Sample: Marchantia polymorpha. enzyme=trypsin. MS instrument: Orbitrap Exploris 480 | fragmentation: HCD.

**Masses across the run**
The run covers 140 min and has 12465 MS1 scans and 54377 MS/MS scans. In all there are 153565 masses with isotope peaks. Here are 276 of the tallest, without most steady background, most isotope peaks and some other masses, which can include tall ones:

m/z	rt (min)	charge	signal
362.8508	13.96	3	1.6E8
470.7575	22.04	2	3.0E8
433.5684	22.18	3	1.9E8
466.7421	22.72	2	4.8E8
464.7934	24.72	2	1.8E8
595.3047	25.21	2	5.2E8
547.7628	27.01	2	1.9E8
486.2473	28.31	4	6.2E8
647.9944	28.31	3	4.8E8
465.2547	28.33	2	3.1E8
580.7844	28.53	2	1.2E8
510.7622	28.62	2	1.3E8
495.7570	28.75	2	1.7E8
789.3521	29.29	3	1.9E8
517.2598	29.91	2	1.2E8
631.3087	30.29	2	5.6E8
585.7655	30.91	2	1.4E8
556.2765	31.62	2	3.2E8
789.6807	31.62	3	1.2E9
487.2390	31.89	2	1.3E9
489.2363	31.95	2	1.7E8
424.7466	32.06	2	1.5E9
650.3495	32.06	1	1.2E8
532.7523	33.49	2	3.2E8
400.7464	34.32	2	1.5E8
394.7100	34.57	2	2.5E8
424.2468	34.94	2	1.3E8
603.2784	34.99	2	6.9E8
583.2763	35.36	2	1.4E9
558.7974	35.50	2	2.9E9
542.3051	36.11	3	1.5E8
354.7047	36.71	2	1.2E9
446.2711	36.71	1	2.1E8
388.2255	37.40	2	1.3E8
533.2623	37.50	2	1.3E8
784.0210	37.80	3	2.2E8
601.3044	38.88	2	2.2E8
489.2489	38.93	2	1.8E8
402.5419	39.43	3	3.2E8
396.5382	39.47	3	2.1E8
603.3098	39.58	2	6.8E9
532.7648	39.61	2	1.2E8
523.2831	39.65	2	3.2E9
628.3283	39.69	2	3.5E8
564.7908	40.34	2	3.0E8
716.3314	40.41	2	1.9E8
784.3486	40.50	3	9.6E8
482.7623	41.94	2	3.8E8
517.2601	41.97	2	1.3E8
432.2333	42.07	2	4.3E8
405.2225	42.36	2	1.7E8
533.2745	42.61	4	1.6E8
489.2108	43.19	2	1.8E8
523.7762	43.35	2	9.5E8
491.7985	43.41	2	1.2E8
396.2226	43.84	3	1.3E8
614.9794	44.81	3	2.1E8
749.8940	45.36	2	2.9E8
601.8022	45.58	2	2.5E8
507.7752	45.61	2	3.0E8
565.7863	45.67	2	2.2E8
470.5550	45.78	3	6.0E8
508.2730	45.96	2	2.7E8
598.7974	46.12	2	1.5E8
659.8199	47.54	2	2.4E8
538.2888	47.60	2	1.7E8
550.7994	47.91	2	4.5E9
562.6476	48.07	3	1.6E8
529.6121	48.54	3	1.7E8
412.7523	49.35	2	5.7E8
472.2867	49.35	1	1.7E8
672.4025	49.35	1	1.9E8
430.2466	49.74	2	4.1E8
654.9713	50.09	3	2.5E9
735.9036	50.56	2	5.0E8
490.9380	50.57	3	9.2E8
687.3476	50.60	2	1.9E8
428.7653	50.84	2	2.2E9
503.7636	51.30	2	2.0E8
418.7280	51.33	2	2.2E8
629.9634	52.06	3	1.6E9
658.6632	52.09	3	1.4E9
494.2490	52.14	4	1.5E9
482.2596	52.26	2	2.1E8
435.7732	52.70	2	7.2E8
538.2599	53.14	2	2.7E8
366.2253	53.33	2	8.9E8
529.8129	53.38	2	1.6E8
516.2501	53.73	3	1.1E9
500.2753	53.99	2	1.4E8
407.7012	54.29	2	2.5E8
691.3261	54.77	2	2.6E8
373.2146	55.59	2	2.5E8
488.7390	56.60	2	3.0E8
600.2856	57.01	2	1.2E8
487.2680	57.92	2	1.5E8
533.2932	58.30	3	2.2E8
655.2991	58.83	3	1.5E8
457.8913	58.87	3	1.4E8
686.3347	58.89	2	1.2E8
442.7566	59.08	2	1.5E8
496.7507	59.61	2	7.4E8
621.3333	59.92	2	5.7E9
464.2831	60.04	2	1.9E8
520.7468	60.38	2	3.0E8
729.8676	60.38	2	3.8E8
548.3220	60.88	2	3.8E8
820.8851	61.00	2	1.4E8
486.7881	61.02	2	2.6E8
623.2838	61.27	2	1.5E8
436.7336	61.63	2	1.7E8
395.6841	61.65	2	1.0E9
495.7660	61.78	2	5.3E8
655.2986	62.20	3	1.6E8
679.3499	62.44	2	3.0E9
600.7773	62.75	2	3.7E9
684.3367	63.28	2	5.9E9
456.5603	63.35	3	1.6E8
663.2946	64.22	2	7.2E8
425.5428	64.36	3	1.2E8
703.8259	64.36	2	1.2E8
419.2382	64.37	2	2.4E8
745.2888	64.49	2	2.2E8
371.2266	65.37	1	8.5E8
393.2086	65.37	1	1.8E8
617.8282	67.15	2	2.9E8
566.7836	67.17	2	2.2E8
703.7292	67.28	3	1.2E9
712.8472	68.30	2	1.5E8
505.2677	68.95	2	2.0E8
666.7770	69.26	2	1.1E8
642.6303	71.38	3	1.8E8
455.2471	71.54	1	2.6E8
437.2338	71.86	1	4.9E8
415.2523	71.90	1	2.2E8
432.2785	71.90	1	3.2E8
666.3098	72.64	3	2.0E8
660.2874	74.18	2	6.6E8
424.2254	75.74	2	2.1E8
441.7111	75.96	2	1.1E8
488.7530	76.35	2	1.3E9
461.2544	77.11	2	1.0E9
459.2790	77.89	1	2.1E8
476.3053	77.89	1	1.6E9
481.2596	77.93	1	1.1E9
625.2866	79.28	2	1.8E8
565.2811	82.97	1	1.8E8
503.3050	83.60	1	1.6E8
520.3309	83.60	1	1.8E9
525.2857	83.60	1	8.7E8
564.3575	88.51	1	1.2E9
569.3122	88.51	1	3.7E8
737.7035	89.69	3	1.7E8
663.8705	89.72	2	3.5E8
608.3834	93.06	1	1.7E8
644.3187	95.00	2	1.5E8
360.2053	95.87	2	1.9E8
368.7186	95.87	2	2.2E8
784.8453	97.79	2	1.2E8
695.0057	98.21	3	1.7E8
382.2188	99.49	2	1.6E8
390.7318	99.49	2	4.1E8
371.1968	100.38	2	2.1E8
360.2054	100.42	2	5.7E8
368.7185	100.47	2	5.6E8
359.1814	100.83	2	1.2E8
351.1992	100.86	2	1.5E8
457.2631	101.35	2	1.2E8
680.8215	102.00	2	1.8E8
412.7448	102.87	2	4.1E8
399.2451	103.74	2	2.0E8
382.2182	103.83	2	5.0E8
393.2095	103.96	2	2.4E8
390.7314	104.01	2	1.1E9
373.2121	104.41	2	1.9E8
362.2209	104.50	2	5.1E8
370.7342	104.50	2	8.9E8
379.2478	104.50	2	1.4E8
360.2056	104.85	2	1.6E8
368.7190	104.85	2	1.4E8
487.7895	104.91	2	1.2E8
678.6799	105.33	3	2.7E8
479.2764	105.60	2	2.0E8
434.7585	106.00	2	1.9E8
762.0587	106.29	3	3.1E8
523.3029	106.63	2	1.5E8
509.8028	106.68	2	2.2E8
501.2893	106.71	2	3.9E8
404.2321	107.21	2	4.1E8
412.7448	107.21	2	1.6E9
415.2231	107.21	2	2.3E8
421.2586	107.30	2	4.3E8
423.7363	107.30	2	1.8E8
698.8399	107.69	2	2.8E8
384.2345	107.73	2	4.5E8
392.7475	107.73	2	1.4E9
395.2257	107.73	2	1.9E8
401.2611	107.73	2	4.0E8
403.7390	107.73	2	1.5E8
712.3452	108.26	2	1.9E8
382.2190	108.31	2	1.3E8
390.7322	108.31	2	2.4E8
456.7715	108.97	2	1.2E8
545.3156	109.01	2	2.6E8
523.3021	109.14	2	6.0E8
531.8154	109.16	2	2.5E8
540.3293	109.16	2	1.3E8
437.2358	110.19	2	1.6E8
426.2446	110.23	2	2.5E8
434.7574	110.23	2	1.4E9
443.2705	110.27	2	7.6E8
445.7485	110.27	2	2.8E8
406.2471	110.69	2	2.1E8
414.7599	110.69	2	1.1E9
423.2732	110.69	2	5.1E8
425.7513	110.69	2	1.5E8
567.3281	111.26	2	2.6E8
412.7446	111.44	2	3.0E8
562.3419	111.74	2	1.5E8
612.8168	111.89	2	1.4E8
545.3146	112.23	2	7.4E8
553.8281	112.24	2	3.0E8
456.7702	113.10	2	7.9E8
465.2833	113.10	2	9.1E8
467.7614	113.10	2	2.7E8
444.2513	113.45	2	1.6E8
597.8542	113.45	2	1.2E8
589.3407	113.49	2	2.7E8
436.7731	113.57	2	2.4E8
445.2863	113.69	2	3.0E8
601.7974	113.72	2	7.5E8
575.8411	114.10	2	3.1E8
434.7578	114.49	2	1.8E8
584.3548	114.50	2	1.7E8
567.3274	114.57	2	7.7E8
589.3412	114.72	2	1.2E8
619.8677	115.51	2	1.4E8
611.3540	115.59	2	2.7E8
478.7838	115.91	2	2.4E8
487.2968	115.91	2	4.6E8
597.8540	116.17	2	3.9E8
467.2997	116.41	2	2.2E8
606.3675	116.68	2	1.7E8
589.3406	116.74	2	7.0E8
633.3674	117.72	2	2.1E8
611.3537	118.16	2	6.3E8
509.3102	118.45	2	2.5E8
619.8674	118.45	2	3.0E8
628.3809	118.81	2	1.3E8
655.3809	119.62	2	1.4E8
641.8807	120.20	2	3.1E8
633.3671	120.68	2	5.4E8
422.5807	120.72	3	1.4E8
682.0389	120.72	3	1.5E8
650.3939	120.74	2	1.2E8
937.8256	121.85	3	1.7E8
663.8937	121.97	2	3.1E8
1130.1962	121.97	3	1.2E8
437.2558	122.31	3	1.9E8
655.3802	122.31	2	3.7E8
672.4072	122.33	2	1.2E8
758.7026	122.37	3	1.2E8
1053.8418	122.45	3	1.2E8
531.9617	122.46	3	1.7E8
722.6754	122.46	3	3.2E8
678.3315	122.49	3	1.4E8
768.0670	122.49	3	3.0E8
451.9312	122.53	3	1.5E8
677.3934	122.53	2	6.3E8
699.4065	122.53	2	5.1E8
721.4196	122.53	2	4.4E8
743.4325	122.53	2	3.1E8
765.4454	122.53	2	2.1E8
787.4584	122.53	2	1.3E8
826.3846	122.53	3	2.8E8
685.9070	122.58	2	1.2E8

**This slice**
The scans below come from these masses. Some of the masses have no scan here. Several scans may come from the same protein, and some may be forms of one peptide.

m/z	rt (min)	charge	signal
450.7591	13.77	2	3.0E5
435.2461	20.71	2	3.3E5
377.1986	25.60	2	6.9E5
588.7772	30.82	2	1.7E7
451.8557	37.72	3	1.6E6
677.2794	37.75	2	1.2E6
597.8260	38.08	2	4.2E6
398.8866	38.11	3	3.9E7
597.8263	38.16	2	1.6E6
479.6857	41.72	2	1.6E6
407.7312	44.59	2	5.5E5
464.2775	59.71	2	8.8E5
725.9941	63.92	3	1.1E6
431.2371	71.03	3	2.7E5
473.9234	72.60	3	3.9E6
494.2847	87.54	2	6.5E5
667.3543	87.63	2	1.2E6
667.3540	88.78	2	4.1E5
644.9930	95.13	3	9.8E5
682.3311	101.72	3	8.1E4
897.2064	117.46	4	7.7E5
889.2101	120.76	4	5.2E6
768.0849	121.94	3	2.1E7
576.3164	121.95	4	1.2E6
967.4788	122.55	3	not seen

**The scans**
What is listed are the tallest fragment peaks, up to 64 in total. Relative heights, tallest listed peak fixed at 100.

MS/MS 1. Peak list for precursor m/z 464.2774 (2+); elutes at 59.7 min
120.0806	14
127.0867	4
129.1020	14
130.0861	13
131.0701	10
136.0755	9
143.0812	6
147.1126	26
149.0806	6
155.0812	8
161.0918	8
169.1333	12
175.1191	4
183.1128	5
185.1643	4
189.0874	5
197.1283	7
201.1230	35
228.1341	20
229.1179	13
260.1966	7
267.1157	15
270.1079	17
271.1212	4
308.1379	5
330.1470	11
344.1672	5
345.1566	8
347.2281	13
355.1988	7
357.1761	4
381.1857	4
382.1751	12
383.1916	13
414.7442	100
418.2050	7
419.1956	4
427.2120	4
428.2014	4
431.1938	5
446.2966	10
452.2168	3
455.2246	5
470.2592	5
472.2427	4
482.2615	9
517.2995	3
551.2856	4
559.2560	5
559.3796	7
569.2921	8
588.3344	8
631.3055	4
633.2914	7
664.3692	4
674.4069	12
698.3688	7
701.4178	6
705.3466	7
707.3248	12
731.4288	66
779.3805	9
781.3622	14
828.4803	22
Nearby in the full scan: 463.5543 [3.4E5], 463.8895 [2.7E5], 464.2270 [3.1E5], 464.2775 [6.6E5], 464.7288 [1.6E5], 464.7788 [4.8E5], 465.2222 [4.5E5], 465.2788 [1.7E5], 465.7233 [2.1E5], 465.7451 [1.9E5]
Top candidate: VPGDIVSIK
How sure: firm, 99%
Source protein: Plasma membrane ATPase (Mp_4g02970, A0AAF6B5Q0)
Marked peaks:
127.09	internal PG-CO
129.10	y1-H2O
130.09	y1-NH3
147.11	y1
155.08	internal PG
169.13	a2
183.11	internal SI-H2O
197.13	b2
201.12	internal SI
229.12	internal DI
260.20	y2
270.11	internal PGD
347.23	y3
383.19	internal PGDI
414.74	y8++
446.30	y4
482.26	b5
559.38	y5
569.29	internal PGDIVS
674.41	y6
731.43	y7
828.48	y8

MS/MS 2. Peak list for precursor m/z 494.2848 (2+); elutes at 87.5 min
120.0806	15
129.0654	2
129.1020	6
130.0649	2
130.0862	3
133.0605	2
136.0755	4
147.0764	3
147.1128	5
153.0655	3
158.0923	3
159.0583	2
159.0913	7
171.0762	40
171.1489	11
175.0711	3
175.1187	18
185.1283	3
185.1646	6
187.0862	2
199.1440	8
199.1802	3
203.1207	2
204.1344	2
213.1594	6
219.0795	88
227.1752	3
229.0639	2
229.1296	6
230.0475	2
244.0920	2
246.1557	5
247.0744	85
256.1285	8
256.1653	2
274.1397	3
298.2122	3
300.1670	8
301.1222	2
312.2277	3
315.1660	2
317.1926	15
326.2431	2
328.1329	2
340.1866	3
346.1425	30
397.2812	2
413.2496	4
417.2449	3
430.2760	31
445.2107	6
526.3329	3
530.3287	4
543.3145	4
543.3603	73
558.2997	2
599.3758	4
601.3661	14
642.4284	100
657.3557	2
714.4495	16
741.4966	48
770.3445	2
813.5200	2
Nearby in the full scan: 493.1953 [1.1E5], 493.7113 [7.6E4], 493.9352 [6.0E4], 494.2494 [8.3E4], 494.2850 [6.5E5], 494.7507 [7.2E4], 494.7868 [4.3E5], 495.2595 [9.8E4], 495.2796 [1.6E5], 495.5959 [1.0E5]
Top candidate: DMVVLLAAR
How sure: firm, 99%
Source protein: Plasma membrane ATPase (Mp_4g02970, A0AAF6B5Q0)
Marked peaks:
158.09	y1-NH3
171.15	internal VV-CO
175.12	y1
185.13	internal LA
185.16	internal VL-CO
199.14	internal VV
199.18	internal LL-CO
213.16	internal VL
219.08	a2
227.18	internal LL
229.06	b2-H2O
229.13	y2-NH3
246.16	y2
247.07	b2
256.17	internal LAA
298.21	internal LLA
300.17	y3-NH3
312.23	internal VVL
317.19	y3
326.24	internal VLL
328.13	b3-H2O
346.14	b3
397.28	internal VLLA
413.25	y4-NH3
430.28	y4
445.21	b4
526.33	y5-NH3
543.36	y5
558.30	b5
642.43	y6
741.50	y7

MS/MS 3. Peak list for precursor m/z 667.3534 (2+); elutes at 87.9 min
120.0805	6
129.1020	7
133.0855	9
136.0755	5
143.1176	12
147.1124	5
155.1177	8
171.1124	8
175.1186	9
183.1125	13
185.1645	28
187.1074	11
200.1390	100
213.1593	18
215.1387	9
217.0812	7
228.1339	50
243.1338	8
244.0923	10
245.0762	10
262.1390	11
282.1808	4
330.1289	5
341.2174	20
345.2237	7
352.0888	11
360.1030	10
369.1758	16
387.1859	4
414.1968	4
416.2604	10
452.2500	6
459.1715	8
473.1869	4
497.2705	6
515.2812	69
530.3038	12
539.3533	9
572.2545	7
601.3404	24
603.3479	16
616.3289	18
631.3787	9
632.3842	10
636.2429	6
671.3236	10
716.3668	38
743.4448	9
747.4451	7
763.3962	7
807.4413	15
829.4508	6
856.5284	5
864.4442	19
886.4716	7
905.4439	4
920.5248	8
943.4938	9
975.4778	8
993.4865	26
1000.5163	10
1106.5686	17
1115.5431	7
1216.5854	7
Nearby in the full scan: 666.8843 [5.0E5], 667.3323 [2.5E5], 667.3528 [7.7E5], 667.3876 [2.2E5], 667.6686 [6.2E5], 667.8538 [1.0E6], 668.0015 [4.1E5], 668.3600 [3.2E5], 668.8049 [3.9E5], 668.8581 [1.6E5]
Top candidate: NLIETFTPGVDK
How sure: firm, 99%
Source protein: Plasma membrane ATPase (Mp_4g02970, A0AAF6B5Q0)
Marked peaks:
120.08	imm. F
129.10	y1-H2O
147.11	y1
200.14	a2
215.14	internal IE-CO
228.13	b2
243.13	internal IE
262.14	y2
341.22	b3
369.18	internal PGVD
452.25	b4-H2O
497.27	y5-H2O
515.28	y5
616.33	y6
763.40	y7
864.44	y8
975.48	y9-H2O
993.49	y9
1106.57	y10

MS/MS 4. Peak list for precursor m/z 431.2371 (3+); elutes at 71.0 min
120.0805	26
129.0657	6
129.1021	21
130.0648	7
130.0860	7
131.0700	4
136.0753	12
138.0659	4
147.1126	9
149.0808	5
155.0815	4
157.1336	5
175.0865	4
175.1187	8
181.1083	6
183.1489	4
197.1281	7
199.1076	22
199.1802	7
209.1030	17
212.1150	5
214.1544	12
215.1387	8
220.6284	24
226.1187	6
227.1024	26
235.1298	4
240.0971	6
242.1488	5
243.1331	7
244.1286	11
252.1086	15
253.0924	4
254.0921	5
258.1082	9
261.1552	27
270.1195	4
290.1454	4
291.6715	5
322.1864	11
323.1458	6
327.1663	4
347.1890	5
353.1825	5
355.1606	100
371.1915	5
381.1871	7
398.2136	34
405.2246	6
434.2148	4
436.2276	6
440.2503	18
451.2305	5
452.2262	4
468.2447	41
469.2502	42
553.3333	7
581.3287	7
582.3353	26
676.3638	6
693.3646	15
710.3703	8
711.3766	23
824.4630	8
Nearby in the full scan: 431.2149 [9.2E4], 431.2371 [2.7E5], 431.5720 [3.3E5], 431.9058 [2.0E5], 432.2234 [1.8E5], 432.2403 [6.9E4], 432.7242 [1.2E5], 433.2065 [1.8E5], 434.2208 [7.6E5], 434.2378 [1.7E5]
Top candidate: PEQILELAHNK
How sure: firm, 99%
Source protein: Plasma membrane ATPase (Mp_4g02970, A0AAF6B5Q0)
Marked peaks:
129.10	y1-H2O
130.09	y1-NH3
147.11	y1
181.11	internal AH-CO
199.11	a2
209.10	internal AH
214.15	internal QI-CO
215.14	internal LE-CO
227.10	b2
235.13	y4++
240.10	internal EQ-H2O
242.15	internal QI
243.13	internal LE
244.13	y2-NH3
252.11	internal HN
258.11	internal EQ
261.16	y2
291.67	y5++
322.19	internal LAH
323.15	internal AHN
327.17	a3
347.19	y6-H2O++
353.18	internal EQI-H2O
355.16	b3
371.19	internal EQI
381.19	y3-NH3
398.21	y3
436.23	internal LAHN
440.25	a4
451.23	internal ELAH
452.23	y4-NH3
468.24	b4
469.25	y4
553.33	a5
581.33	b5
582.34	y5
693.36	y6-H2O
710.37	b6
711.38	y6
824.46	y7

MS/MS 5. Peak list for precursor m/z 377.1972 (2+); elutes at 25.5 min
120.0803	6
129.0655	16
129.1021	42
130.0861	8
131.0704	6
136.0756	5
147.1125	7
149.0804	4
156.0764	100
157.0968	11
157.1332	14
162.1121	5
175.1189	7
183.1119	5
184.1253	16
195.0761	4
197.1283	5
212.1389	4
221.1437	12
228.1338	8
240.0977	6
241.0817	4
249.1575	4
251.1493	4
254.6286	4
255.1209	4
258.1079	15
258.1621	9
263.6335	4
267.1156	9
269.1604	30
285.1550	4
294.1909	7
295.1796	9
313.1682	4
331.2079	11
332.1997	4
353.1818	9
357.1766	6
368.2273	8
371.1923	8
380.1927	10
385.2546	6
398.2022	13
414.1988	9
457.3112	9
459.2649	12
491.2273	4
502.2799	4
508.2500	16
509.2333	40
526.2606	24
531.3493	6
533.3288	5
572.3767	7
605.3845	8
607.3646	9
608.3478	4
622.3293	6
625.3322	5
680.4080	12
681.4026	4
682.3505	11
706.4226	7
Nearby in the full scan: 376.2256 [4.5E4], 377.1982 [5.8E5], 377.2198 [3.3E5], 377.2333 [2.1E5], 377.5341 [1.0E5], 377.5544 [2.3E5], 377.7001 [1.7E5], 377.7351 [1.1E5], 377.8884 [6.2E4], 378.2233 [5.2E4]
Top candidate: AGVQEIH
How sure: firm, 99%
Source protein: Plasma membrane ATPase (Mp_4g02970, A0AAF6B5Q0)
Marked peaks:
129.07	b2
129.10	internal GV-CO
156.08	y1
157.10	internal GV
228.13	b3
240.10	internal QE-H2O
251.15	y2-H2O
254.63	y4-H2O++
255.12	y4-NH3++
258.11	internal QE
263.63	y4++
269.16	y2
285.16	internal GVQ
313.17	y5++
353.18	internal QEI-H2O
357.18	internal VQE
371.19	internal QEI
380.19	y3-H2O
398.20	y3
414.20	internal GVQE
508.25	y4-H2O
509.23	y4-NH3
526.26	y4
625.33	y5
682.35	y6

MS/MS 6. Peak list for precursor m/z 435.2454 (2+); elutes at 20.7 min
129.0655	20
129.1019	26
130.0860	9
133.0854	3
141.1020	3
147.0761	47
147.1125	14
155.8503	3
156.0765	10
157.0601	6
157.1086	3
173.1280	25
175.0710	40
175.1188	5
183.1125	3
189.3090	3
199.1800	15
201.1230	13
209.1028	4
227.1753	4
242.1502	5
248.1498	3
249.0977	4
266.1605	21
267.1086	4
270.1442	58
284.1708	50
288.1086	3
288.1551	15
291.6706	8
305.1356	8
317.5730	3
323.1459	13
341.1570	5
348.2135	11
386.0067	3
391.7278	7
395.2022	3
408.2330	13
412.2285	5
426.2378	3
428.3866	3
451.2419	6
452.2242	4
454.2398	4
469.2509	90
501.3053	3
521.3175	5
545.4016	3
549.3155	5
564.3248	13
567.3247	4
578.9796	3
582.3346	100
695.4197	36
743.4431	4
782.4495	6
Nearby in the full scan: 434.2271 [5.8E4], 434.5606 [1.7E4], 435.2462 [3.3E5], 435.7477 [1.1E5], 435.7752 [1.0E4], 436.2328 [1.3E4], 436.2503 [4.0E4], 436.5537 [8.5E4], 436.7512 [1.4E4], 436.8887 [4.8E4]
Top candidate: SSLLGQHK
How sure: firm, 99%
Source protein: Plasma membrane ATPase (Mp_4g02970, A0AAF6B5Q0)
Marked peaks:
129.10	y1-H2O
130.09	y1-NH3
147.08	a2
147.11	y1
157.06	b2-H2O
173.13	internal SL-CO
175.07	b2
183.11	internal SL-H2O
199.18	internal LL-CO
201.12	internal SL
227.18	internal LL
266.16	y2-H2O
270.14	b3-H2O
284.17	y2
288.16	b3
291.67	y5++
323.15	internal GQH
348.21	y6++
391.73	y7++
395.20	y3-NH3
412.23	y3
426.24	precursor-H2O++
451.24	y4-H2O
452.22	y4-NH3
469.25	y4
582.33	y5
695.42	y6
782.45	y7

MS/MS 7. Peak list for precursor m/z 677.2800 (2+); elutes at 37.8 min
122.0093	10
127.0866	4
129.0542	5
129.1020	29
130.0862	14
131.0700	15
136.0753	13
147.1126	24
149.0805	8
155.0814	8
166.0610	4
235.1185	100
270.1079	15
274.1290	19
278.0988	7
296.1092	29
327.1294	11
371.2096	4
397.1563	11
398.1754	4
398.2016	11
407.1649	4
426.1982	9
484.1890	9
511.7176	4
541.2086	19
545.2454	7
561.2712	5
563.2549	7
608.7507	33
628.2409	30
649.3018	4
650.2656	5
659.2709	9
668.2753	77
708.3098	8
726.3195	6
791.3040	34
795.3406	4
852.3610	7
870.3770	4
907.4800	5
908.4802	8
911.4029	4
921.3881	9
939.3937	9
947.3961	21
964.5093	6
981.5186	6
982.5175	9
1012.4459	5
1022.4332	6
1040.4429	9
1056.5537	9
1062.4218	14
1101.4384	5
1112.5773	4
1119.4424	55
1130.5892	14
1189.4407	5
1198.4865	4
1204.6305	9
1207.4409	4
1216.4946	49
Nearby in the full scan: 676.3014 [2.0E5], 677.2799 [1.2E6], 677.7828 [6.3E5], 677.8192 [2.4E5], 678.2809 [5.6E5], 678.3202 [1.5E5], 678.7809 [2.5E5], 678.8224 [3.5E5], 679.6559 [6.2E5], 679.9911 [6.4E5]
Top candidate: HPGDGVYSGSTC(+45.99)K
How sure: firm, 99%
Source protein: Plasma membrane ATPase (Mp_4g02970, A0AAF6B5Q0)
Marked peaks:
127.09	internal PG-CO
129.10	y1-H2O
130.09	y1-NH3
136.08	imm. Y
147.11	y1
155.08	internal PG
235.12	b2
270.11	internal PGD
274.13	b3-H2O
278.10	y2-H2O
296.11	y2
327.13	internal PGDG
397.16	y3
398.18	b8-H2O++
407.16	b4
426.20	internal PGDGV
484.19	y4
541.21	y5
545.25	b6-H2O
563.25	b6
608.75	y12++
628.24	y6
668.28	precursor-H2O++
708.31	b7-H2O
726.32	b7
791.30	y7
795.34	b8-H2O
852.36	b9-H2O
870.38	b9
939.39	b10-H2O
947.40	y9
1040.44	b11-H2O
1062.42	y10
1101.44	y11-H2O
1119.44	y11
1189.44	b12-H2O
1198.49	y12-H2O
1207.44	b12
1216.49	y12

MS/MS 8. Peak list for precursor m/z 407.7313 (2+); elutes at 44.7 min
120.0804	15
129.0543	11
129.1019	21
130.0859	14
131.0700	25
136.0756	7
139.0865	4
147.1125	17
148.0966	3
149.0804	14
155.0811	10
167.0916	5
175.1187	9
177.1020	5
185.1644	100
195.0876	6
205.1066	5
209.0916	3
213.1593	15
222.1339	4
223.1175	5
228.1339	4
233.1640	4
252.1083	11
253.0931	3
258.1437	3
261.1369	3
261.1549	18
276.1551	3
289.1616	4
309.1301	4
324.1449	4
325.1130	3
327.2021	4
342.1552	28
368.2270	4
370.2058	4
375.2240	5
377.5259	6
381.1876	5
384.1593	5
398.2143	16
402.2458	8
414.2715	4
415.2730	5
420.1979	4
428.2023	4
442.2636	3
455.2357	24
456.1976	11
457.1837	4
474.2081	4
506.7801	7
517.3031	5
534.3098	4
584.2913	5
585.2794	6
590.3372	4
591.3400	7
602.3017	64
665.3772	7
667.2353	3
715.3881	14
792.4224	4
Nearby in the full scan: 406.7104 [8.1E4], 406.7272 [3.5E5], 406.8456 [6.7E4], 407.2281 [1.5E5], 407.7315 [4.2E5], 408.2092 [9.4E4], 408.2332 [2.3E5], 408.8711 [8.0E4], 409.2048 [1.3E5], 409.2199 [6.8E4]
Top candidate: VIFGHNK
How sure: firm, 99%
Source protein: Plasma membrane ATPase (Mp_4g02970, A0AAF6B5Q0)
Marked peaks:
120.08	imm. F
129.10	y1-H2O
130.09	y1-NH3
147.11	y1
167.09	internal GH-CO
185.16	a2
195.09	internal GH
213.16	b2
252.11	internal HN
261.15	y2
309.13	internal GHN
342.16	internal FGH
381.19	y3-NH3
398.21	y3
455.24	y4
456.20	internal FGHN
585.28	y5-NH3
602.30	y5
715.39	y6

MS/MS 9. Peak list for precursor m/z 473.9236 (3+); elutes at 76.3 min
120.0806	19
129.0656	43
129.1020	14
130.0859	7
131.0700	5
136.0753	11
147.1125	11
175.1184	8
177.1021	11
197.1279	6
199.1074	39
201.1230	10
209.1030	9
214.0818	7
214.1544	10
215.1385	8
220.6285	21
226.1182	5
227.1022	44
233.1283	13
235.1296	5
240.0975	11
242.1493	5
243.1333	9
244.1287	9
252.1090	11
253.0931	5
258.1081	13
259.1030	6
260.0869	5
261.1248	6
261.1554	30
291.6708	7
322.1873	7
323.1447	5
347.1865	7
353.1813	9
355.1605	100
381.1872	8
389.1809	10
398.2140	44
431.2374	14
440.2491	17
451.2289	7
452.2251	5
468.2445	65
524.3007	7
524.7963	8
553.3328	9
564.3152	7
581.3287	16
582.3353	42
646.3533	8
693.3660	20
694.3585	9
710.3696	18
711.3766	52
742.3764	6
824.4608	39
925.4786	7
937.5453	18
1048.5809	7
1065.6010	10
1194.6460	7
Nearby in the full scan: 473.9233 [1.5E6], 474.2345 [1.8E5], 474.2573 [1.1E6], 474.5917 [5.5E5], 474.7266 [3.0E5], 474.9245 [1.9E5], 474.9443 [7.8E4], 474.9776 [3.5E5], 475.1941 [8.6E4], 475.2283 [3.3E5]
Relative to scan 4, the neutral mass is about 128.06 Da heavier. Recurring here: that scan's y1, y2, y3, y4++, y5, y5++, y6 and y7. Moved by the same mass: that scan's b2 to 355.16 (b4 here).
Top candidate: GAPEQILELAHNK
How sure: firm, 99%
Source protein: Plasma membrane ATPase (Mp_4g02970, A0AAF6B5Q0)
Marked peaks:
129.07	b2
129.10	y1-H2O
130.09	y1-NH3
147.11	y1
199.11	internal PE-CO
209.10	internal AH
214.15	internal QI-CO
215.14	internal LE-CO
226.12	b3
227.10	internal PE
235.13	y4++
240.10	internal EQ-H2O
242.15	internal QI
243.13	internal LE
244.13	y2-NH3
252.11	internal HN
258.11	internal EQ
261.16	y2
291.67	y5++
322.19	internal LAH
323.14	internal AHN
347.19	y6-H2O++
355.16	b4
381.19	y3-NH3
398.21	y3
431.24	y11+++
451.23	internal ELAH
452.23	y4-NH3
468.24	precursor-NH3+++
524.30	y9-H2O++
524.80	y9-NH3++
581.33	internal PEQIL
582.34	y5
646.35	y11++
693.37	y6-H2O
710.37	internal PEQILE
711.38	y6
824.46	y7
937.55	y8
1048.58	y9-NH3
1065.60	y9
1194.65	y10

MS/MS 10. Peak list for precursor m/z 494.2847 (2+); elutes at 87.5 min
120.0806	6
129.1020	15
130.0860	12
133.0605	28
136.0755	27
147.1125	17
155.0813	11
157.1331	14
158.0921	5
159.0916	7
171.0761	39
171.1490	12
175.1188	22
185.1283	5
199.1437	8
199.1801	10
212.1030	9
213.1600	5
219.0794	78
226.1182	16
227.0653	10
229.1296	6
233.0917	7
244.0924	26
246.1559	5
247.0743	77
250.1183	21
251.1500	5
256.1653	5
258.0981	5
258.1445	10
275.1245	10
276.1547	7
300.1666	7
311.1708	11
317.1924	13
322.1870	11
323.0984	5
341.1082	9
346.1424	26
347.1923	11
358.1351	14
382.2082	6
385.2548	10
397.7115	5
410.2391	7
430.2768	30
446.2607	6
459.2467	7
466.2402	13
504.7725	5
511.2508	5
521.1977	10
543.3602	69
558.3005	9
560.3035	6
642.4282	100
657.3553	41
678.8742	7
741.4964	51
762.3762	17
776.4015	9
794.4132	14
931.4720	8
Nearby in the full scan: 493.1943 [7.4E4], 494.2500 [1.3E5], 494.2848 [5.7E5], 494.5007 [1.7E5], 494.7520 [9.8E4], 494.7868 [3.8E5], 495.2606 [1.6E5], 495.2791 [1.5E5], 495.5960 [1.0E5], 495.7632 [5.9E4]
Same precursor as scan 2 and at about the same time. Shared peaks include that scan's b3, y1, y2, y3, y4, y5, y6 and y7.
Top candidate: DMVVLLAAR
How sure: firm, 99%
Source protein: Plasma membrane ATPase (Mp_4g02970, A0AAF6B5Q0)
Marked peaks:
157.13	internal LA-CO
158.09	y1-NH3
171.15	internal VV-CO
175.12	y1
185.13	internal LA
199.14	internal VV
213.16	internal VL
219.08	a2
229.13	y2-NH3
246.16	y2
247.07	b2
256.17	internal LAA
300.17	y3-NH3
317.19	y3
346.14	b3
430.28	y4
543.36	y5
642.43	y6
741.50	y7
Apparently also in the isolation window: DQNYPGAIAIHHPNVAEK, charge 4, m/z 494.25; its peaks: y1 147.11, b2 244.09, y2 276.15, y3 347.19, b3 358.14, y4 446.26, b4 521.20, y5 560.30, y6 657.36, y7 794.41, y8 931.47

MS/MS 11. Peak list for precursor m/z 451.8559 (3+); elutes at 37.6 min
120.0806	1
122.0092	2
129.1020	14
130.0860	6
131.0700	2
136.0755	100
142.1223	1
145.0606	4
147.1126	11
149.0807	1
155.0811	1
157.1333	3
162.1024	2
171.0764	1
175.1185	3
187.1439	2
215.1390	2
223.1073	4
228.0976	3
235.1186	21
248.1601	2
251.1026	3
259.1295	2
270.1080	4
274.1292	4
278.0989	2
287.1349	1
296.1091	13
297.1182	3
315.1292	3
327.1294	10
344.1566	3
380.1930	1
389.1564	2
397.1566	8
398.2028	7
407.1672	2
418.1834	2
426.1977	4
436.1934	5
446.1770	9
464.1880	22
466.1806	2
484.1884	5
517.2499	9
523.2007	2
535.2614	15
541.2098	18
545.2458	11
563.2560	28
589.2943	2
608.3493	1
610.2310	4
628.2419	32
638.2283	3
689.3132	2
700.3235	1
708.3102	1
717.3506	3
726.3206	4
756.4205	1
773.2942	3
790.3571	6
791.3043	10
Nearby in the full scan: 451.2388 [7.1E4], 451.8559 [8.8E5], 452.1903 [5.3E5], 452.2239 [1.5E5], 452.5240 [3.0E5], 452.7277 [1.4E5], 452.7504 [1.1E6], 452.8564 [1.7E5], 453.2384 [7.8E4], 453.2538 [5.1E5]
The same neutral mass as scan 7, at another charge and at about the same time. Shared peaks include that scan's b7, y1, y2, y3, y4, y5, y6 and y7.
Top candidate: HPGDGVYSGSTC(+45.99)K
How sure: firm, 99%
Source protein: Plasma membrane ATPase (Mp_4g02970, A0AAF6B5Q0)
Marked peaks:
129.10	y1-H2O
130.09	y1-NH3
136.08	imm. Y
145.06	internal SG
147.11	y1
155.08	internal PG
223.11	internal YS-CO
235.12	b2
251.10	internal YS
270.11	internal PGD
274.13	b3-H2O
278.10	y2-H2O
296.11	y2
327.13	internal PGDG
389.16	b4-H2O
397.16	y3
407.17	b4
426.20	internal PGDGV
436.19	a5
446.18	precursor-NH3+++
464.19	b5
466.18	y4-H2O
484.19	y4
523.20	y5-H2O
535.26	a6
541.21	y5
545.25	b6-H2O
563.26	b6
610.23	y6-H2O
628.24	y6
708.31	b7-H2O
726.32	b7
773.29	y7-H2O
791.30	y7

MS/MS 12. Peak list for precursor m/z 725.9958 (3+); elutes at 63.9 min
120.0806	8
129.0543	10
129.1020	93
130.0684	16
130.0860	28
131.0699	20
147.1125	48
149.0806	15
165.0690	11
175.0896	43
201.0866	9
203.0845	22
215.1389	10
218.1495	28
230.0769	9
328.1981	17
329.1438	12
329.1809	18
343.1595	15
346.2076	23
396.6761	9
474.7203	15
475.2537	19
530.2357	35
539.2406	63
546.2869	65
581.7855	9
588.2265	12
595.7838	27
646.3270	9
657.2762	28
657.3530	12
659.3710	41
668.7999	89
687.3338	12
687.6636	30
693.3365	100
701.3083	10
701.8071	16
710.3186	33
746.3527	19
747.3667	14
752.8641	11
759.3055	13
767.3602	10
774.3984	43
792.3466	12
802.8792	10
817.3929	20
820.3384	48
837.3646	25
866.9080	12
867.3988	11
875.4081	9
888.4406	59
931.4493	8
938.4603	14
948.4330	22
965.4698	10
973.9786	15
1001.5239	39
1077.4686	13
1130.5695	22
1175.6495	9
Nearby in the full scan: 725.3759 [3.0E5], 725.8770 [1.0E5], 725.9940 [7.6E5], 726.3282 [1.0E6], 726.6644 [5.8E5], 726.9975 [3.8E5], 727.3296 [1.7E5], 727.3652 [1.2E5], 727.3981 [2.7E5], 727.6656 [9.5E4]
Top candidate: MAGDRGS(+79.97)YKELNDIAEQAK
How sure: good, 95%
Source protein: Plasma membrane ATPase (Mp_4g02970, A0AAF6B5Q0)
Marked peaks:
129.10	y1-H2O
130.09	y1-NH3
147.11	y1
175.09	a2
201.09	internal AE
203.08	b2
218.15	y2
230.08	internal ND
328.20	y3-H2O
329.14	b7-H3PO4++
329.18	y3-NH3
343.16	internal LND
346.21	y3
474.72	b9-H3PO4++
475.25	y4
539.24	b10-H3PO4++
546.29	y5
588.23	b10++
595.78	b11-H3PO4++
657.28	b7-H3PO4
659.37	y6
693.34	precursor-H3PO4+++
710.32	b13-H3PO4++
759.31	b13++
774.40	y7
820.34	b8-H3PO4
866.91	b16-H3PO4++
888.44	y8
938.46	y17-H3PO4++
948.43	b9-H3PO4
973.98	y18-H3PO4++
1001.52	y9
1077.47	b10-H3PO4
1130.57	y10

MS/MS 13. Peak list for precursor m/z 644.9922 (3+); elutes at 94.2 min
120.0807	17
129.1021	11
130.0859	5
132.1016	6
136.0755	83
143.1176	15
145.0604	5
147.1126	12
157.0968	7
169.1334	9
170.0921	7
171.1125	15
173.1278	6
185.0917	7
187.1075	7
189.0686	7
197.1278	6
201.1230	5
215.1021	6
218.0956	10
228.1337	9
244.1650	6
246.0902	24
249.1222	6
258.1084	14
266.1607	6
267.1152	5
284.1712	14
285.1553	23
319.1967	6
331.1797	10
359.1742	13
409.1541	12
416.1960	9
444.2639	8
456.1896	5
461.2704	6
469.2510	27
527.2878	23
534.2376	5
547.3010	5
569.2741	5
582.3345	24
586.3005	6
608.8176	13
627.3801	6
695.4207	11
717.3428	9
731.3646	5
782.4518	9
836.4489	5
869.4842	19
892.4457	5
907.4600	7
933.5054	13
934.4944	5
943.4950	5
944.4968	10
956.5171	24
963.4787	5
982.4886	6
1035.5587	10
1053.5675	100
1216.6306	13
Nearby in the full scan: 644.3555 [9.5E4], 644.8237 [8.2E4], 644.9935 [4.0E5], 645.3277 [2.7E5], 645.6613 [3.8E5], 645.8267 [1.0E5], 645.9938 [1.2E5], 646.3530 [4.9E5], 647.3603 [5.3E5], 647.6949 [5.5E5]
Relative to scan 6, the neutral mass is about 1063.48 Da heavier. Shared peaks include that scan's y1, y2, y4, y5, y6 and y7.
Top candidate: LGMGINMYPSSSLLGQHK
How sure: firm, 99%
Source protein: Plasma membrane ATPase (Mp_4g02970, A0AAF6B5Q0)
Marked peaks:
129.10	y1-H2O
130.09	y1-NH3
136.08	imm. Y
143.12	a2
147.11	y1
157.10	internal PS-CO
171.11	b2
173.13	internal SL-CO
185.09	internal PS
189.07	internal GM
201.12	internal SL
218.10	internal NM-CO
228.13	internal IN
246.09	internal NM
266.16	y2-H2O
284.17	y2
285.16	internal GIN
331.18	a4
359.17	b4
409.15	internal NMY
416.20	internal MGIN
469.25	y4
527.29	y10++
569.27	b6-NH3
582.33	y5
586.30	b6
608.82	y11++
695.42	y6
717.34	b7
731.36	y13++
782.45	y7
869.48	y8
956.52	y9
1035.56	y10-H2O
1053.57	y10
1216.63	y11

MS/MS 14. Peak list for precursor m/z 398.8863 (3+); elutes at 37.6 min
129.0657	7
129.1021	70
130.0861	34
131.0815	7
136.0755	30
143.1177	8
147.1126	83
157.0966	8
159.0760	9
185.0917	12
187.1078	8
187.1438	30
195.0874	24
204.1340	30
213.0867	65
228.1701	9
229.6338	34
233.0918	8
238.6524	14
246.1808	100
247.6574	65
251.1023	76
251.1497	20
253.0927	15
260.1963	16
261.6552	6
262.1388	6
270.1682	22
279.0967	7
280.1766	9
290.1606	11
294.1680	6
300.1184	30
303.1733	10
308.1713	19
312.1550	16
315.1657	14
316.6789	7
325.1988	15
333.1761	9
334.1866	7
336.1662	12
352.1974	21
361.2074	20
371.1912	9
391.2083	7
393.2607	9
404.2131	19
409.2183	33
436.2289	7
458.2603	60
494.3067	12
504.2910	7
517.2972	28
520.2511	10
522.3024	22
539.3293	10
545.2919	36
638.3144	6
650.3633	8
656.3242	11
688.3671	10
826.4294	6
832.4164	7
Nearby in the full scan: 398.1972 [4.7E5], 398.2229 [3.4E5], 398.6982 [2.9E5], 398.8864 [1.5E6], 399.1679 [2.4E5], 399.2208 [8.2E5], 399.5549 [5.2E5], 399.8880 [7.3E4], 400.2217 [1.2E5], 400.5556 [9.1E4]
Top candidate: TLHGLQSPDVK
How sure: firm, 99%
Source protein: Plasma membrane ATPase (Mp_4g02970, A0AAF6B5Q0)
Marked peaks:
129.10	y1-H2O
130.09	y1-NH3
147.11	y1
187.14	a2
228.17	y2-H2O
229.63	y4++
246.18	y2
261.66	b5++
300.12	internal SPD
308.17	internal LHG
312.16	internal PDV
316.68	b6-H2O++
334.19	b3-H2O
352.20	b3
361.21	y3
391.21	b4-H2O
409.22	b4
436.23	internal HGLQ
458.26	y4
494.31	a5
504.29	b5-H2O
522.30	b5
545.29	y5
650.36	b6
656.32	y6-NH3
826.43	y8-NH3

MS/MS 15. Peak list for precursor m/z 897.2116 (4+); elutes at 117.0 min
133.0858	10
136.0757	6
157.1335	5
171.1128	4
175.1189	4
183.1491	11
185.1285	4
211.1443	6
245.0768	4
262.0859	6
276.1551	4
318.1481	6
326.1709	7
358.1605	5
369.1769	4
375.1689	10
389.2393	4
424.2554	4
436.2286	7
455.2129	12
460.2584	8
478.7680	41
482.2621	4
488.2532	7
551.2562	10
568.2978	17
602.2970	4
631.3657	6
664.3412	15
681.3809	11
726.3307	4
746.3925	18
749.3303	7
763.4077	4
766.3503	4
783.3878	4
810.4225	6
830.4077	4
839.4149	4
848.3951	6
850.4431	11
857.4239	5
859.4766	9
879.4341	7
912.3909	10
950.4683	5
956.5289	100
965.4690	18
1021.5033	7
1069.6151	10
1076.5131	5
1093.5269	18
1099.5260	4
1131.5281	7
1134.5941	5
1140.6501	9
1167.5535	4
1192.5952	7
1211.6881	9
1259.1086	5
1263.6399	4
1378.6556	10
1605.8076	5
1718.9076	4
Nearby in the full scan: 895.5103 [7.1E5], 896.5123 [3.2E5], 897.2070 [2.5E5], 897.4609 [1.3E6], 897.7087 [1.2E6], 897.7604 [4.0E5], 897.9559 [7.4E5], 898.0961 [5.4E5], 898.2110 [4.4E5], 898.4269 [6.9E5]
Top candidate: LGM(+15.99)GINM(+15.99)YPSSSLLGQHKDEAIAALPIDELIEK
How sure: firm, 99%
Source protein: Plasma membrane ATPase (Mp_4g02970, A0AAF6B5Q0)
Marked peaks:
136.08	imm. Y
157.13	internal AI-CO
171.11	b2
183.15	internal LP-CO
185.13	internal AI
211.14	internal LP
245.08	internal DE
262.09	internal NM(+15.99)
276.16	y2
318.15	b3
326.17	internal PID
358.16	internal IDE
375.17	b4
389.24	y3
424.26	b5-CH4SO
436.23	internal LGQH
455.21	internal PIDE
460.26	a5
478.77	y8++
488.25	b5
568.30	internal PIDEL
602.30	b6
631.37	y5
681.38	internal PIDELI
746.39	y6
749.33	b7
848.40	b8-CH4SO
859.48	y7
912.39	b8
956.53	y8
965.47	b18-NH3++
1069.62	y9
1131.53	b21++
1140.65	y10
1211.69	y11
1259.11	b24++

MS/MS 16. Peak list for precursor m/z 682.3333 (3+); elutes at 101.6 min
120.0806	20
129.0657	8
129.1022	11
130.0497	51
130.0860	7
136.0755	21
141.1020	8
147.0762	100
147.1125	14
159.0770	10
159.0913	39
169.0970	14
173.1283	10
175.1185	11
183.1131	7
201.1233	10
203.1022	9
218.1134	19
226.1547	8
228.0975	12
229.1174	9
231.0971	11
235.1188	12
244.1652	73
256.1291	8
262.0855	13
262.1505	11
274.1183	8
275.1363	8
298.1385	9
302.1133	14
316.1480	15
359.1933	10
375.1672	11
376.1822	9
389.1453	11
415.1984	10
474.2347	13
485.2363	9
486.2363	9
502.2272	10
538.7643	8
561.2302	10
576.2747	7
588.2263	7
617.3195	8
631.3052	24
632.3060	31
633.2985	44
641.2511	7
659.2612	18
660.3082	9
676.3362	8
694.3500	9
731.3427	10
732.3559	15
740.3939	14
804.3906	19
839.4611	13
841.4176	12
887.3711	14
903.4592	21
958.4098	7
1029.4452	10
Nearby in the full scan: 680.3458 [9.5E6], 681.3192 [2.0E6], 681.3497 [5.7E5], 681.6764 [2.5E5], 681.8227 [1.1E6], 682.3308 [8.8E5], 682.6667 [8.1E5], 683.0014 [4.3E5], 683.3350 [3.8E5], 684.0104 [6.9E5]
Top candidate: TENQDAIDAAIVNM(+15.99)LADPK
How sure: firm, 99%
Source protein: Plasma membrane ATPase (Mp_4g02970, A0AAF6B5Q0)
Marked peaks:
129.10	y1-H2O
130.09	y1-NH3
147.11	y1
203.10	a2
226.15	y2-H2O
231.10	b2
244.17	y2
359.19	y3
375.17	internal NM(+15.99)L
474.23	internal IVNM(+15.99)
588.23	b5
641.25	b6-H2O
659.26	b6
740.39	y7-CH4SO
804.39	y7
839.46	y8-CH4SO
887.37	b8
903.46	y8
958.41	b9
1029.45	b10

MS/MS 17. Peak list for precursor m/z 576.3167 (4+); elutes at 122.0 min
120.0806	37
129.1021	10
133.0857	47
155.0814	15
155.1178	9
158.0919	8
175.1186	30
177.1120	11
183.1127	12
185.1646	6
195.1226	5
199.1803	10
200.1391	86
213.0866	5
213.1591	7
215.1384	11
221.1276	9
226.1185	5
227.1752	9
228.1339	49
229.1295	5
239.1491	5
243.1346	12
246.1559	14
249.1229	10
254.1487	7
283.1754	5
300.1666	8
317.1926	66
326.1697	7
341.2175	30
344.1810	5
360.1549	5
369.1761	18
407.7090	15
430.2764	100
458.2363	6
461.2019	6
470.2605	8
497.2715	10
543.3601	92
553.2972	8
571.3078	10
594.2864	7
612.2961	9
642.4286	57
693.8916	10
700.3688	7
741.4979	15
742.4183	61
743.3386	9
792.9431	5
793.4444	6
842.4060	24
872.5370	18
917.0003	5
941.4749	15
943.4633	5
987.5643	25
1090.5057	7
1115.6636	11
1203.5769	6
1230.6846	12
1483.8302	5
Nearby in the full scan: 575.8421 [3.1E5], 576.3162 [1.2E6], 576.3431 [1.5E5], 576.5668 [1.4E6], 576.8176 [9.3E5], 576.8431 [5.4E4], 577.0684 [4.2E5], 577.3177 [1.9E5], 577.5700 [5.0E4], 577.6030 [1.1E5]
Against scan 3, the neutral mass is about 968.55 Da heavier. Recurring here: scan 3's b2 and b3. Moved by the same mass: that scan's y1 to 1115.66 (y10 here), y2 to 1230.68 (y11 here), y5 to 1483.83 (y14 here).
Top candidate: NLIETFTPGVDKDMVVLLAAR
How sure: firm, 99%
Source protein: Plasma membrane ATPase (Mp_4g02970, A0AAF6B5Q0)
Marked peaks:
120.08	imm. F
155.08	internal PG
158.09	y1-NH3
175.12	y1
185.16	internal VL-CO
199.18	internal LI-CO
200.14	a2
213.16	internal VL
215.14	internal IE-CO
221.13	internal TF-CO
227.18	internal LI
228.13	b2
229.13	y2-NH3
243.13	internal IE
246.16	y2
249.12	internal TF
254.15	internal PGV
300.17	y3-NH3
317.19	y3
326.17	internal IET-H2O
341.22	b3
344.18	internal IET
369.18	internal PGVD
430.28	y4
470.26	b4
497.27	internal PGVDK
543.36	y5
553.30	b5-H2O
571.31	b5
612.30	internal PGVDKD
642.43	y6
693.89	y13++
700.37	b6-H2O
741.50	y7
742.42	y14++
792.94	y15++
793.44	y15++ isotope
872.54	y8
917.00	y17++
987.56	y9
1115.66	y10
1230.68	y11
1483.83	y14

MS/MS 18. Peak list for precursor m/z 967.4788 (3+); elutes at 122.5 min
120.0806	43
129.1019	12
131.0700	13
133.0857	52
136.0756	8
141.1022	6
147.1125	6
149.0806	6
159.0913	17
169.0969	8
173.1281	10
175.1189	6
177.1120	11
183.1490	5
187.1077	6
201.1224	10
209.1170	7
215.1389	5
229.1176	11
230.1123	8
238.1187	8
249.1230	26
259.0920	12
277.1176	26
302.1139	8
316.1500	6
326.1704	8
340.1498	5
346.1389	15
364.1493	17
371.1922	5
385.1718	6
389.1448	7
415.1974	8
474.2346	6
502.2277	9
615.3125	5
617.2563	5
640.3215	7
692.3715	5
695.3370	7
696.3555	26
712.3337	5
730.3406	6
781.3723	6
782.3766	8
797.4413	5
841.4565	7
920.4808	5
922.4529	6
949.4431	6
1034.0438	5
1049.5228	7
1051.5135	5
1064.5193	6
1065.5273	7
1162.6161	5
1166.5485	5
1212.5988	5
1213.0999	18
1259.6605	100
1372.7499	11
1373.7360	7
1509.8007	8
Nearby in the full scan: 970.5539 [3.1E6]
Top candidate: FESINNETVDLEHIPLEEVFEQLR
How sure: firm, 99%
Source protein: Plasma membrane ATPase (Mp_4g02970, A0AAF6B5Q0)
Marked peaks:
120.08	imm. F
175.12	y1
249.12	a2
277.12	b2
316.15	internal TVD
346.14	b3-H2O
364.15	b3
371.19	internal EQL
692.37	y5
920.48	y7
1034.04	y17++
1049.52	y8
1162.62	y9
1212.60	y20++
1259.66	y10
1372.75	y11
1509.80	y12

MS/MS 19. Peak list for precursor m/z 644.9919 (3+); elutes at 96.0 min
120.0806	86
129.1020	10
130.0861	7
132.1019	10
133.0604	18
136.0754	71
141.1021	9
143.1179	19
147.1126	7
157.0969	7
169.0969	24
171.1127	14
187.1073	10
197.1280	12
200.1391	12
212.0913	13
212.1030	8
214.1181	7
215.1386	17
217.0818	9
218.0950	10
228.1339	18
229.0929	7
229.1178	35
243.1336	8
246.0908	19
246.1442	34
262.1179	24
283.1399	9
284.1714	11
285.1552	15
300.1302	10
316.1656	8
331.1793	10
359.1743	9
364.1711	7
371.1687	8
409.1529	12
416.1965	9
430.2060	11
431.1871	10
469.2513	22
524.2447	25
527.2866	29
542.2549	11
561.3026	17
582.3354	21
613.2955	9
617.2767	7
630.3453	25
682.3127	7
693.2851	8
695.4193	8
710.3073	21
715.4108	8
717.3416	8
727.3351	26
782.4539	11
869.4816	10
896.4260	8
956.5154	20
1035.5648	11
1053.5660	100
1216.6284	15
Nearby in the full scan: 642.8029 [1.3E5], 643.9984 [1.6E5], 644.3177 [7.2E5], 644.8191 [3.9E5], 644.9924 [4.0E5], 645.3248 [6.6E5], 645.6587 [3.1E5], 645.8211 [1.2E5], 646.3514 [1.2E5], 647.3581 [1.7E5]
The same precursor as scan 13, but 2 min later. Recurring here: scan 13's y5, y6, y7, y8, y9, y10, y10++ and y11.
Top candidate: LGMGINMYPSSSLLGQHK
How sure: firm, 99%
Source protein: Plasma membrane ATPase (Mp_4g02970, A0AAF6B5Q0)
Marked peaks:
129.10	y1-H2O
130.09	y1-NH3
136.08	imm. Y
143.12	a2
147.11	y1
171.11	b2
246.09	internal GMG
284.17	y2
285.16	internal GIN
331.18	a4
359.17	b4
409.15	internal NMY
416.20	internal MGIN
469.25	y4
527.29	y10++
582.34	y5
695.42	y6
717.34	b7
782.45	y7
869.48	y8
956.52	y9
1035.56	y10-H2O
1053.57	y10
1216.63	y11

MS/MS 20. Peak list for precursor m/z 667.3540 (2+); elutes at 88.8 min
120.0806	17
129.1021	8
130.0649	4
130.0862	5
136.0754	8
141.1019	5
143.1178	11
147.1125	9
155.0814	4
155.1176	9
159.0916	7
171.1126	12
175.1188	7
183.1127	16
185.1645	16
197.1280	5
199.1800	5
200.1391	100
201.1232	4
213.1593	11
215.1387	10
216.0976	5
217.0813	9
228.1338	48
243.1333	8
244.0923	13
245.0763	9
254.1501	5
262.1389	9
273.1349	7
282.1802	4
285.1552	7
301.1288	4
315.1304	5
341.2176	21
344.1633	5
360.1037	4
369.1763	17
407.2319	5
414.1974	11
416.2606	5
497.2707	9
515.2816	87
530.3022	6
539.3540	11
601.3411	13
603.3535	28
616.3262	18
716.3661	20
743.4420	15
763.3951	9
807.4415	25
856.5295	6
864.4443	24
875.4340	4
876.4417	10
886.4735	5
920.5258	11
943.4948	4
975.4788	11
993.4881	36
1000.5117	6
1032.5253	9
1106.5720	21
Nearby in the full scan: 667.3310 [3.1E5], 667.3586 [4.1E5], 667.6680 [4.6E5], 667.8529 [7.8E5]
Same precursor as scan 3. Shared peaks include scan 3's y1, y2, y5, y6, y7, y8, y9 and y10.
Top candidate: NLIETFTPGVDK
How sure: firm, 99%
Source protein: Plasma membrane ATPase (Mp_4g02970, A0AAF6B5Q0)
Marked peaks:
120.08	imm. F
129.10	y1-H2O
130.09	y1-NH3
147.11	y1
155.08	internal PG
200.14	a2
215.14	internal IE-CO
228.13	b2
243.13	internal IE
254.15	internal PGV
262.14	y2
341.22	b3
369.18	internal PGVD
497.27	y5-H2O
515.28	y5
616.33	y6
763.40	y7
864.44	y8
975.48	y9-H2O
993.49	y9
1106.57	y10

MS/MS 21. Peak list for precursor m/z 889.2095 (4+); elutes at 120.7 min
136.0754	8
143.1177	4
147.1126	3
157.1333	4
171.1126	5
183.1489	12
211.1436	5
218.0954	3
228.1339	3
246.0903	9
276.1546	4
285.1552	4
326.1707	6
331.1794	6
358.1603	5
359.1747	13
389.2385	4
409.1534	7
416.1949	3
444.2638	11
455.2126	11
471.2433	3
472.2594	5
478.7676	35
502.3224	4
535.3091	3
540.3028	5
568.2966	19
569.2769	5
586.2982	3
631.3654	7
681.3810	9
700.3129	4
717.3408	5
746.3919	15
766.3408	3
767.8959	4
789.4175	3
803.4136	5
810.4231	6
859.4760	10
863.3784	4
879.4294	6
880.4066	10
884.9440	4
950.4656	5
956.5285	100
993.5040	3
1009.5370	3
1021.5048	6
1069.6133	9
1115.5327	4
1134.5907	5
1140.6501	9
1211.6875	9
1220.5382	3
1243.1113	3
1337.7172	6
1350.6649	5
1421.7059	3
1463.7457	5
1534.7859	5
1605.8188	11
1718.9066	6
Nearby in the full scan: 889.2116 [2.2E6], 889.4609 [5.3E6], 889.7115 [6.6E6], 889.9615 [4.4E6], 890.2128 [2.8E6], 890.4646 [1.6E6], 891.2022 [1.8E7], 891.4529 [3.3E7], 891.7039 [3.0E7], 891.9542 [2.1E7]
Against scan 15, the neutral mass is about 32.01 Da lighter. Shared peaks include that scan's y5, y6, y7, y8, y8++, y9, y10 and y11. Shifted by that mass, divided by the ion's charge: that scan's b21++ to 1115.53, b24++ to 1243.11.
Top candidate: LGMGINMYPSSSLLGQHKDEAIAALPIDELIEK
How sure: firm, 99%
Source protein: Plasma membrane ATPase (Mp_4g02970, A0AAF6B5Q0)
Marked peaks:
136.08	imm. Y
143.12	a2
147.11	y1
171.11	b2
183.15	internal LP-CO
211.14	internal LP
218.10	internal NM-CO
228.13	internal IN
246.09	internal NM
276.15	y2
285.16	internal GIN
326.17	internal PID
331.18	a4
358.16	internal IDE
359.17	b4
389.24	y3
409.15	internal NMY
416.19	internal MGIN
444.26	a5
455.21	internal PIDE
471.24	internal IDEL
472.26	b5
478.77	y8++
502.32	y4
535.31	y9++
568.30	internal PIDEL
569.28	b6-NH3
586.30	b6
631.37	y5
681.38	internal PIDELI
700.31	b7-NH3
717.34	b7
746.39	y6
859.48	y7
863.38	b8-NH3
880.41	b8
956.53	y8
1069.61	y9
1115.53	b21++
1140.65	y10
1211.69	y11
1220.54	b12-H2O
1243.11	b24++
1337.72	y25++

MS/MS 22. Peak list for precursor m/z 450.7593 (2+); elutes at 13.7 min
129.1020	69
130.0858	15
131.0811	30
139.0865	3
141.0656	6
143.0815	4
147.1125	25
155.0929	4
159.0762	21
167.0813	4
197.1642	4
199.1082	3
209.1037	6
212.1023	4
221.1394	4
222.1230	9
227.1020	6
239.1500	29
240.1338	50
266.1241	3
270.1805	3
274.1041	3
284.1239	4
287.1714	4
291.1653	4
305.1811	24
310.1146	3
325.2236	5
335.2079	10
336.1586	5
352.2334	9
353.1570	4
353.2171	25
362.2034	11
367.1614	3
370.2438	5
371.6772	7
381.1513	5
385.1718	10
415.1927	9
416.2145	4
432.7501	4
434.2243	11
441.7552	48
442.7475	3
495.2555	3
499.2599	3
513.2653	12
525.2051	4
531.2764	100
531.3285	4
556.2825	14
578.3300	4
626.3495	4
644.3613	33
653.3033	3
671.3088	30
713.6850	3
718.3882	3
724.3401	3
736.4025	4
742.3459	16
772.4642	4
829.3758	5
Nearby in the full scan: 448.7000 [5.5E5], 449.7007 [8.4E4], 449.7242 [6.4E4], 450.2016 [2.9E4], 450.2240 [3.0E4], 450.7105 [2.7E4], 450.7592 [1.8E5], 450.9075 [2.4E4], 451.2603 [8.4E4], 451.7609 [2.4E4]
Top candidate: QKIPEGTK
How sure: firm, 99%
Source protein: Plasma membrane ATPase (Mp_4g02970, A0AAF6B5Q0)
Marked peaks:
129.10	y1-H2O
130.09	y1-NH3
131.08	internal GT-CO
141.07	internal GT-H2O
147.11	y1
159.08	internal GT
199.11	internal PE-CO
209.10	y4-NH3++
227.10	internal PE
239.15	b2-H2O
240.13	b2-NH3
284.12	internal PEG
287.17	y3-H2O
305.18	y3
352.23	b3-H2O
353.22	b3-NH3
370.24	b3
385.17	internal PEGT
416.21	y4-H2O
434.22	y4
441.76	precursor-H2O++
513.27	y5-H2O
531.28	y5
578.33	b5-H2O
626.35	y6-H2O
644.36	y6
736.40	b7-H2O

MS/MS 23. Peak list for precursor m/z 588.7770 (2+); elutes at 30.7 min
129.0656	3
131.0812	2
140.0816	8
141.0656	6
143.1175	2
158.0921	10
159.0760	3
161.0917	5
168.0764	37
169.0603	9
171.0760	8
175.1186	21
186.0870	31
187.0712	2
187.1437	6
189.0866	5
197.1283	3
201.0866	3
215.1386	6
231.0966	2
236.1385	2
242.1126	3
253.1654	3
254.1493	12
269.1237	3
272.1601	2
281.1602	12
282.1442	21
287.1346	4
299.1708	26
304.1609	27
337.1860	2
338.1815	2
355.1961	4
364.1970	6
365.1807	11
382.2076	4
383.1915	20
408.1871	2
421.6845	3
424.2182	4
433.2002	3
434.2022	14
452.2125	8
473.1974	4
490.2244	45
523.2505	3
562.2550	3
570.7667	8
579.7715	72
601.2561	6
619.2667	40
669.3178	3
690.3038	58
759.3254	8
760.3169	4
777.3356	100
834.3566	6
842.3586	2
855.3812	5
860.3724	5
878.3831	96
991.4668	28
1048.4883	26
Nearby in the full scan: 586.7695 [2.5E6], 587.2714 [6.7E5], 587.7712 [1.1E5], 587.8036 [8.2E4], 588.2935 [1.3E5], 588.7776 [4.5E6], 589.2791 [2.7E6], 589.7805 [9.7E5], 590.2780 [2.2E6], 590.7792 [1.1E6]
Top candidate: QGLTSAEGEER
How sure: firm, 99%
Source protein: Plasma membrane ATPase (Mp_4g02970, A0AAF6B5Q0)
Marked peaks:
131.08	internal SA-CO
141.07	internal SA-H2O
158.09	a2
159.08	internal SA
161.09	internal TS-CO
168.08	b2-H2O
169.06	b2-NH3
171.08	internal TS-H2O
175.12	y1
186.09	b2
187.07	internal EG
187.14	internal LT-CO
189.09	internal TS
197.13	internal LT-H2O
201.09	internal AE
215.14	internal LT
254.15	internal GLT-H2O
272.16	internal GLT
281.16	b3-H2O
282.14	b3-NH3
287.13	y2-NH3
299.17	b3
304.16	y2
382.21	b4-H2O
383.19	b4-NH3
433.20	y3
473.20	y4-NH3
490.22	y4
579.77	precursor-H2O++
601.26	y5-H2O
619.27	y5
669.32	b7-H2O
690.30	y6
759.33	y7-H2O
777.34	y7
855.38	b9-H2O
860.37	y8-H2O
878.38	y8
991.47	y9
1048.49	y10

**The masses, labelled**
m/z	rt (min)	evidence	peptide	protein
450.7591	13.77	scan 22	QKIPEGTK	Plasma membrane ATPase (A0AAF6B5Q0)
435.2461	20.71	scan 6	SSLLGQHK	Plasma membrane ATPase (A0AAF6B5Q0)
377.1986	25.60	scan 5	AGVQEIH	Plasma membrane ATPase (A0AAF6B5Q0)
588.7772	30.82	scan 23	QGLTSAEGEER	Plasma membrane ATPase (A0AAF6B5Q0)
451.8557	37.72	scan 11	HPGDGVYSGSTC(+45.99)K	Plasma membrane ATPase (A0AAF6B5Q0)
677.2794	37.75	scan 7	HPGDGVYSGSTC(+45.99)K	Plasma membrane ATPase (A0AAF6B5Q0)
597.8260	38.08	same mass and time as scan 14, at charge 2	TLHGLQSPDVK	Plasma membrane ATPase (A0AAF6B5Q0)
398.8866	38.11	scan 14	TLHGLQSPDVK	Plasma membrane ATPase (A0AAF6B5Q0)
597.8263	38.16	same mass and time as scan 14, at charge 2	TLHGLQSPDVK	Plasma membrane ATPase (A0AAF6B5Q0)
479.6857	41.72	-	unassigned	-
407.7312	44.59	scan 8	VIFGHNK	Plasma membrane ATPase (A0AAF6B5Q0)
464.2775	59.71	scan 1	VPGDIVSIK	Plasma membrane ATPase (A0AAF6B5Q0)
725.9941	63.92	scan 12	MAGDRGS(+79.97)YKELNDIAEQAK	Plasma membrane ATPase (A0AAF6B5Q0)
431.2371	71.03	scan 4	PEQILELAHNK	Plasma membrane ATPase (A0AAF6B5Q0)
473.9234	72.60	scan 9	GAPEQILELAHNK	Plasma membrane ATPase (A0AAF6B5Q0)
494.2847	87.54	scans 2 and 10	DMVVLLAAR	Plasma membrane ATPase (A0AAF6B5Q0)
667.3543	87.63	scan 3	NLIETFTPGVDK	Plasma membrane ATPase (A0AAF6B5Q0)
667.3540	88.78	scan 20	NLIETFTPGVDK	Plasma membrane ATPase (A0AAF6B5Q0)
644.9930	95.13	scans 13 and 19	LGMGINMYPSSSLLGQHK	Plasma membrane ATPase (A0AAF6B5Q0)
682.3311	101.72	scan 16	TENQDAIDAAIVNM(+15.99)LADPK	Plasma membrane ATPase (A0AAF6B5Q0)
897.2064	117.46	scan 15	LGM(+15.99)GINM(+15.99)YPSSSLLGQHKDEAIAALPIDELIEK	Plasma membrane ATPase (A0AAF6B5Q0)
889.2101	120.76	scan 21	LGMGINMYPSSSLLGQHKDEAIAALPIDELIEK	Plasma membrane ATPase (A0AAF6B5Q0)
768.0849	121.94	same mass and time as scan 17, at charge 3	NLIETFTPGVDKDMVVLLAAR	Plasma membrane ATPase (A0AAF6B5Q0)
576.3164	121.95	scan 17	NLIETFTPGVDKDMVVLLAAR	Plasma membrane ATPase (A0AAF6B5Q0)
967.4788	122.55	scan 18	FESINNETVDLEHIPLEEVFEQLR	Plasma membrane ATPase (A0AAF6B5Q0)

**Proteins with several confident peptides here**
- Scans 1, 2, 3, 4, 5, 6, 7, 8, 9, 10, 11, 12, 13, 14, 15, 16, 17, 18, 19, 20, 21, 22 and 23: 18 peptides of Plasma membrane ATPase (Mp_4g02970, A0AAF6B5Q0). These scans cover residues 10-33, 37-47, 49-55, 155-163, 197-209, 350-370, 374-392, 396-402, 430-442, 469-476, 531-563 and 887-916 of its 954 residues.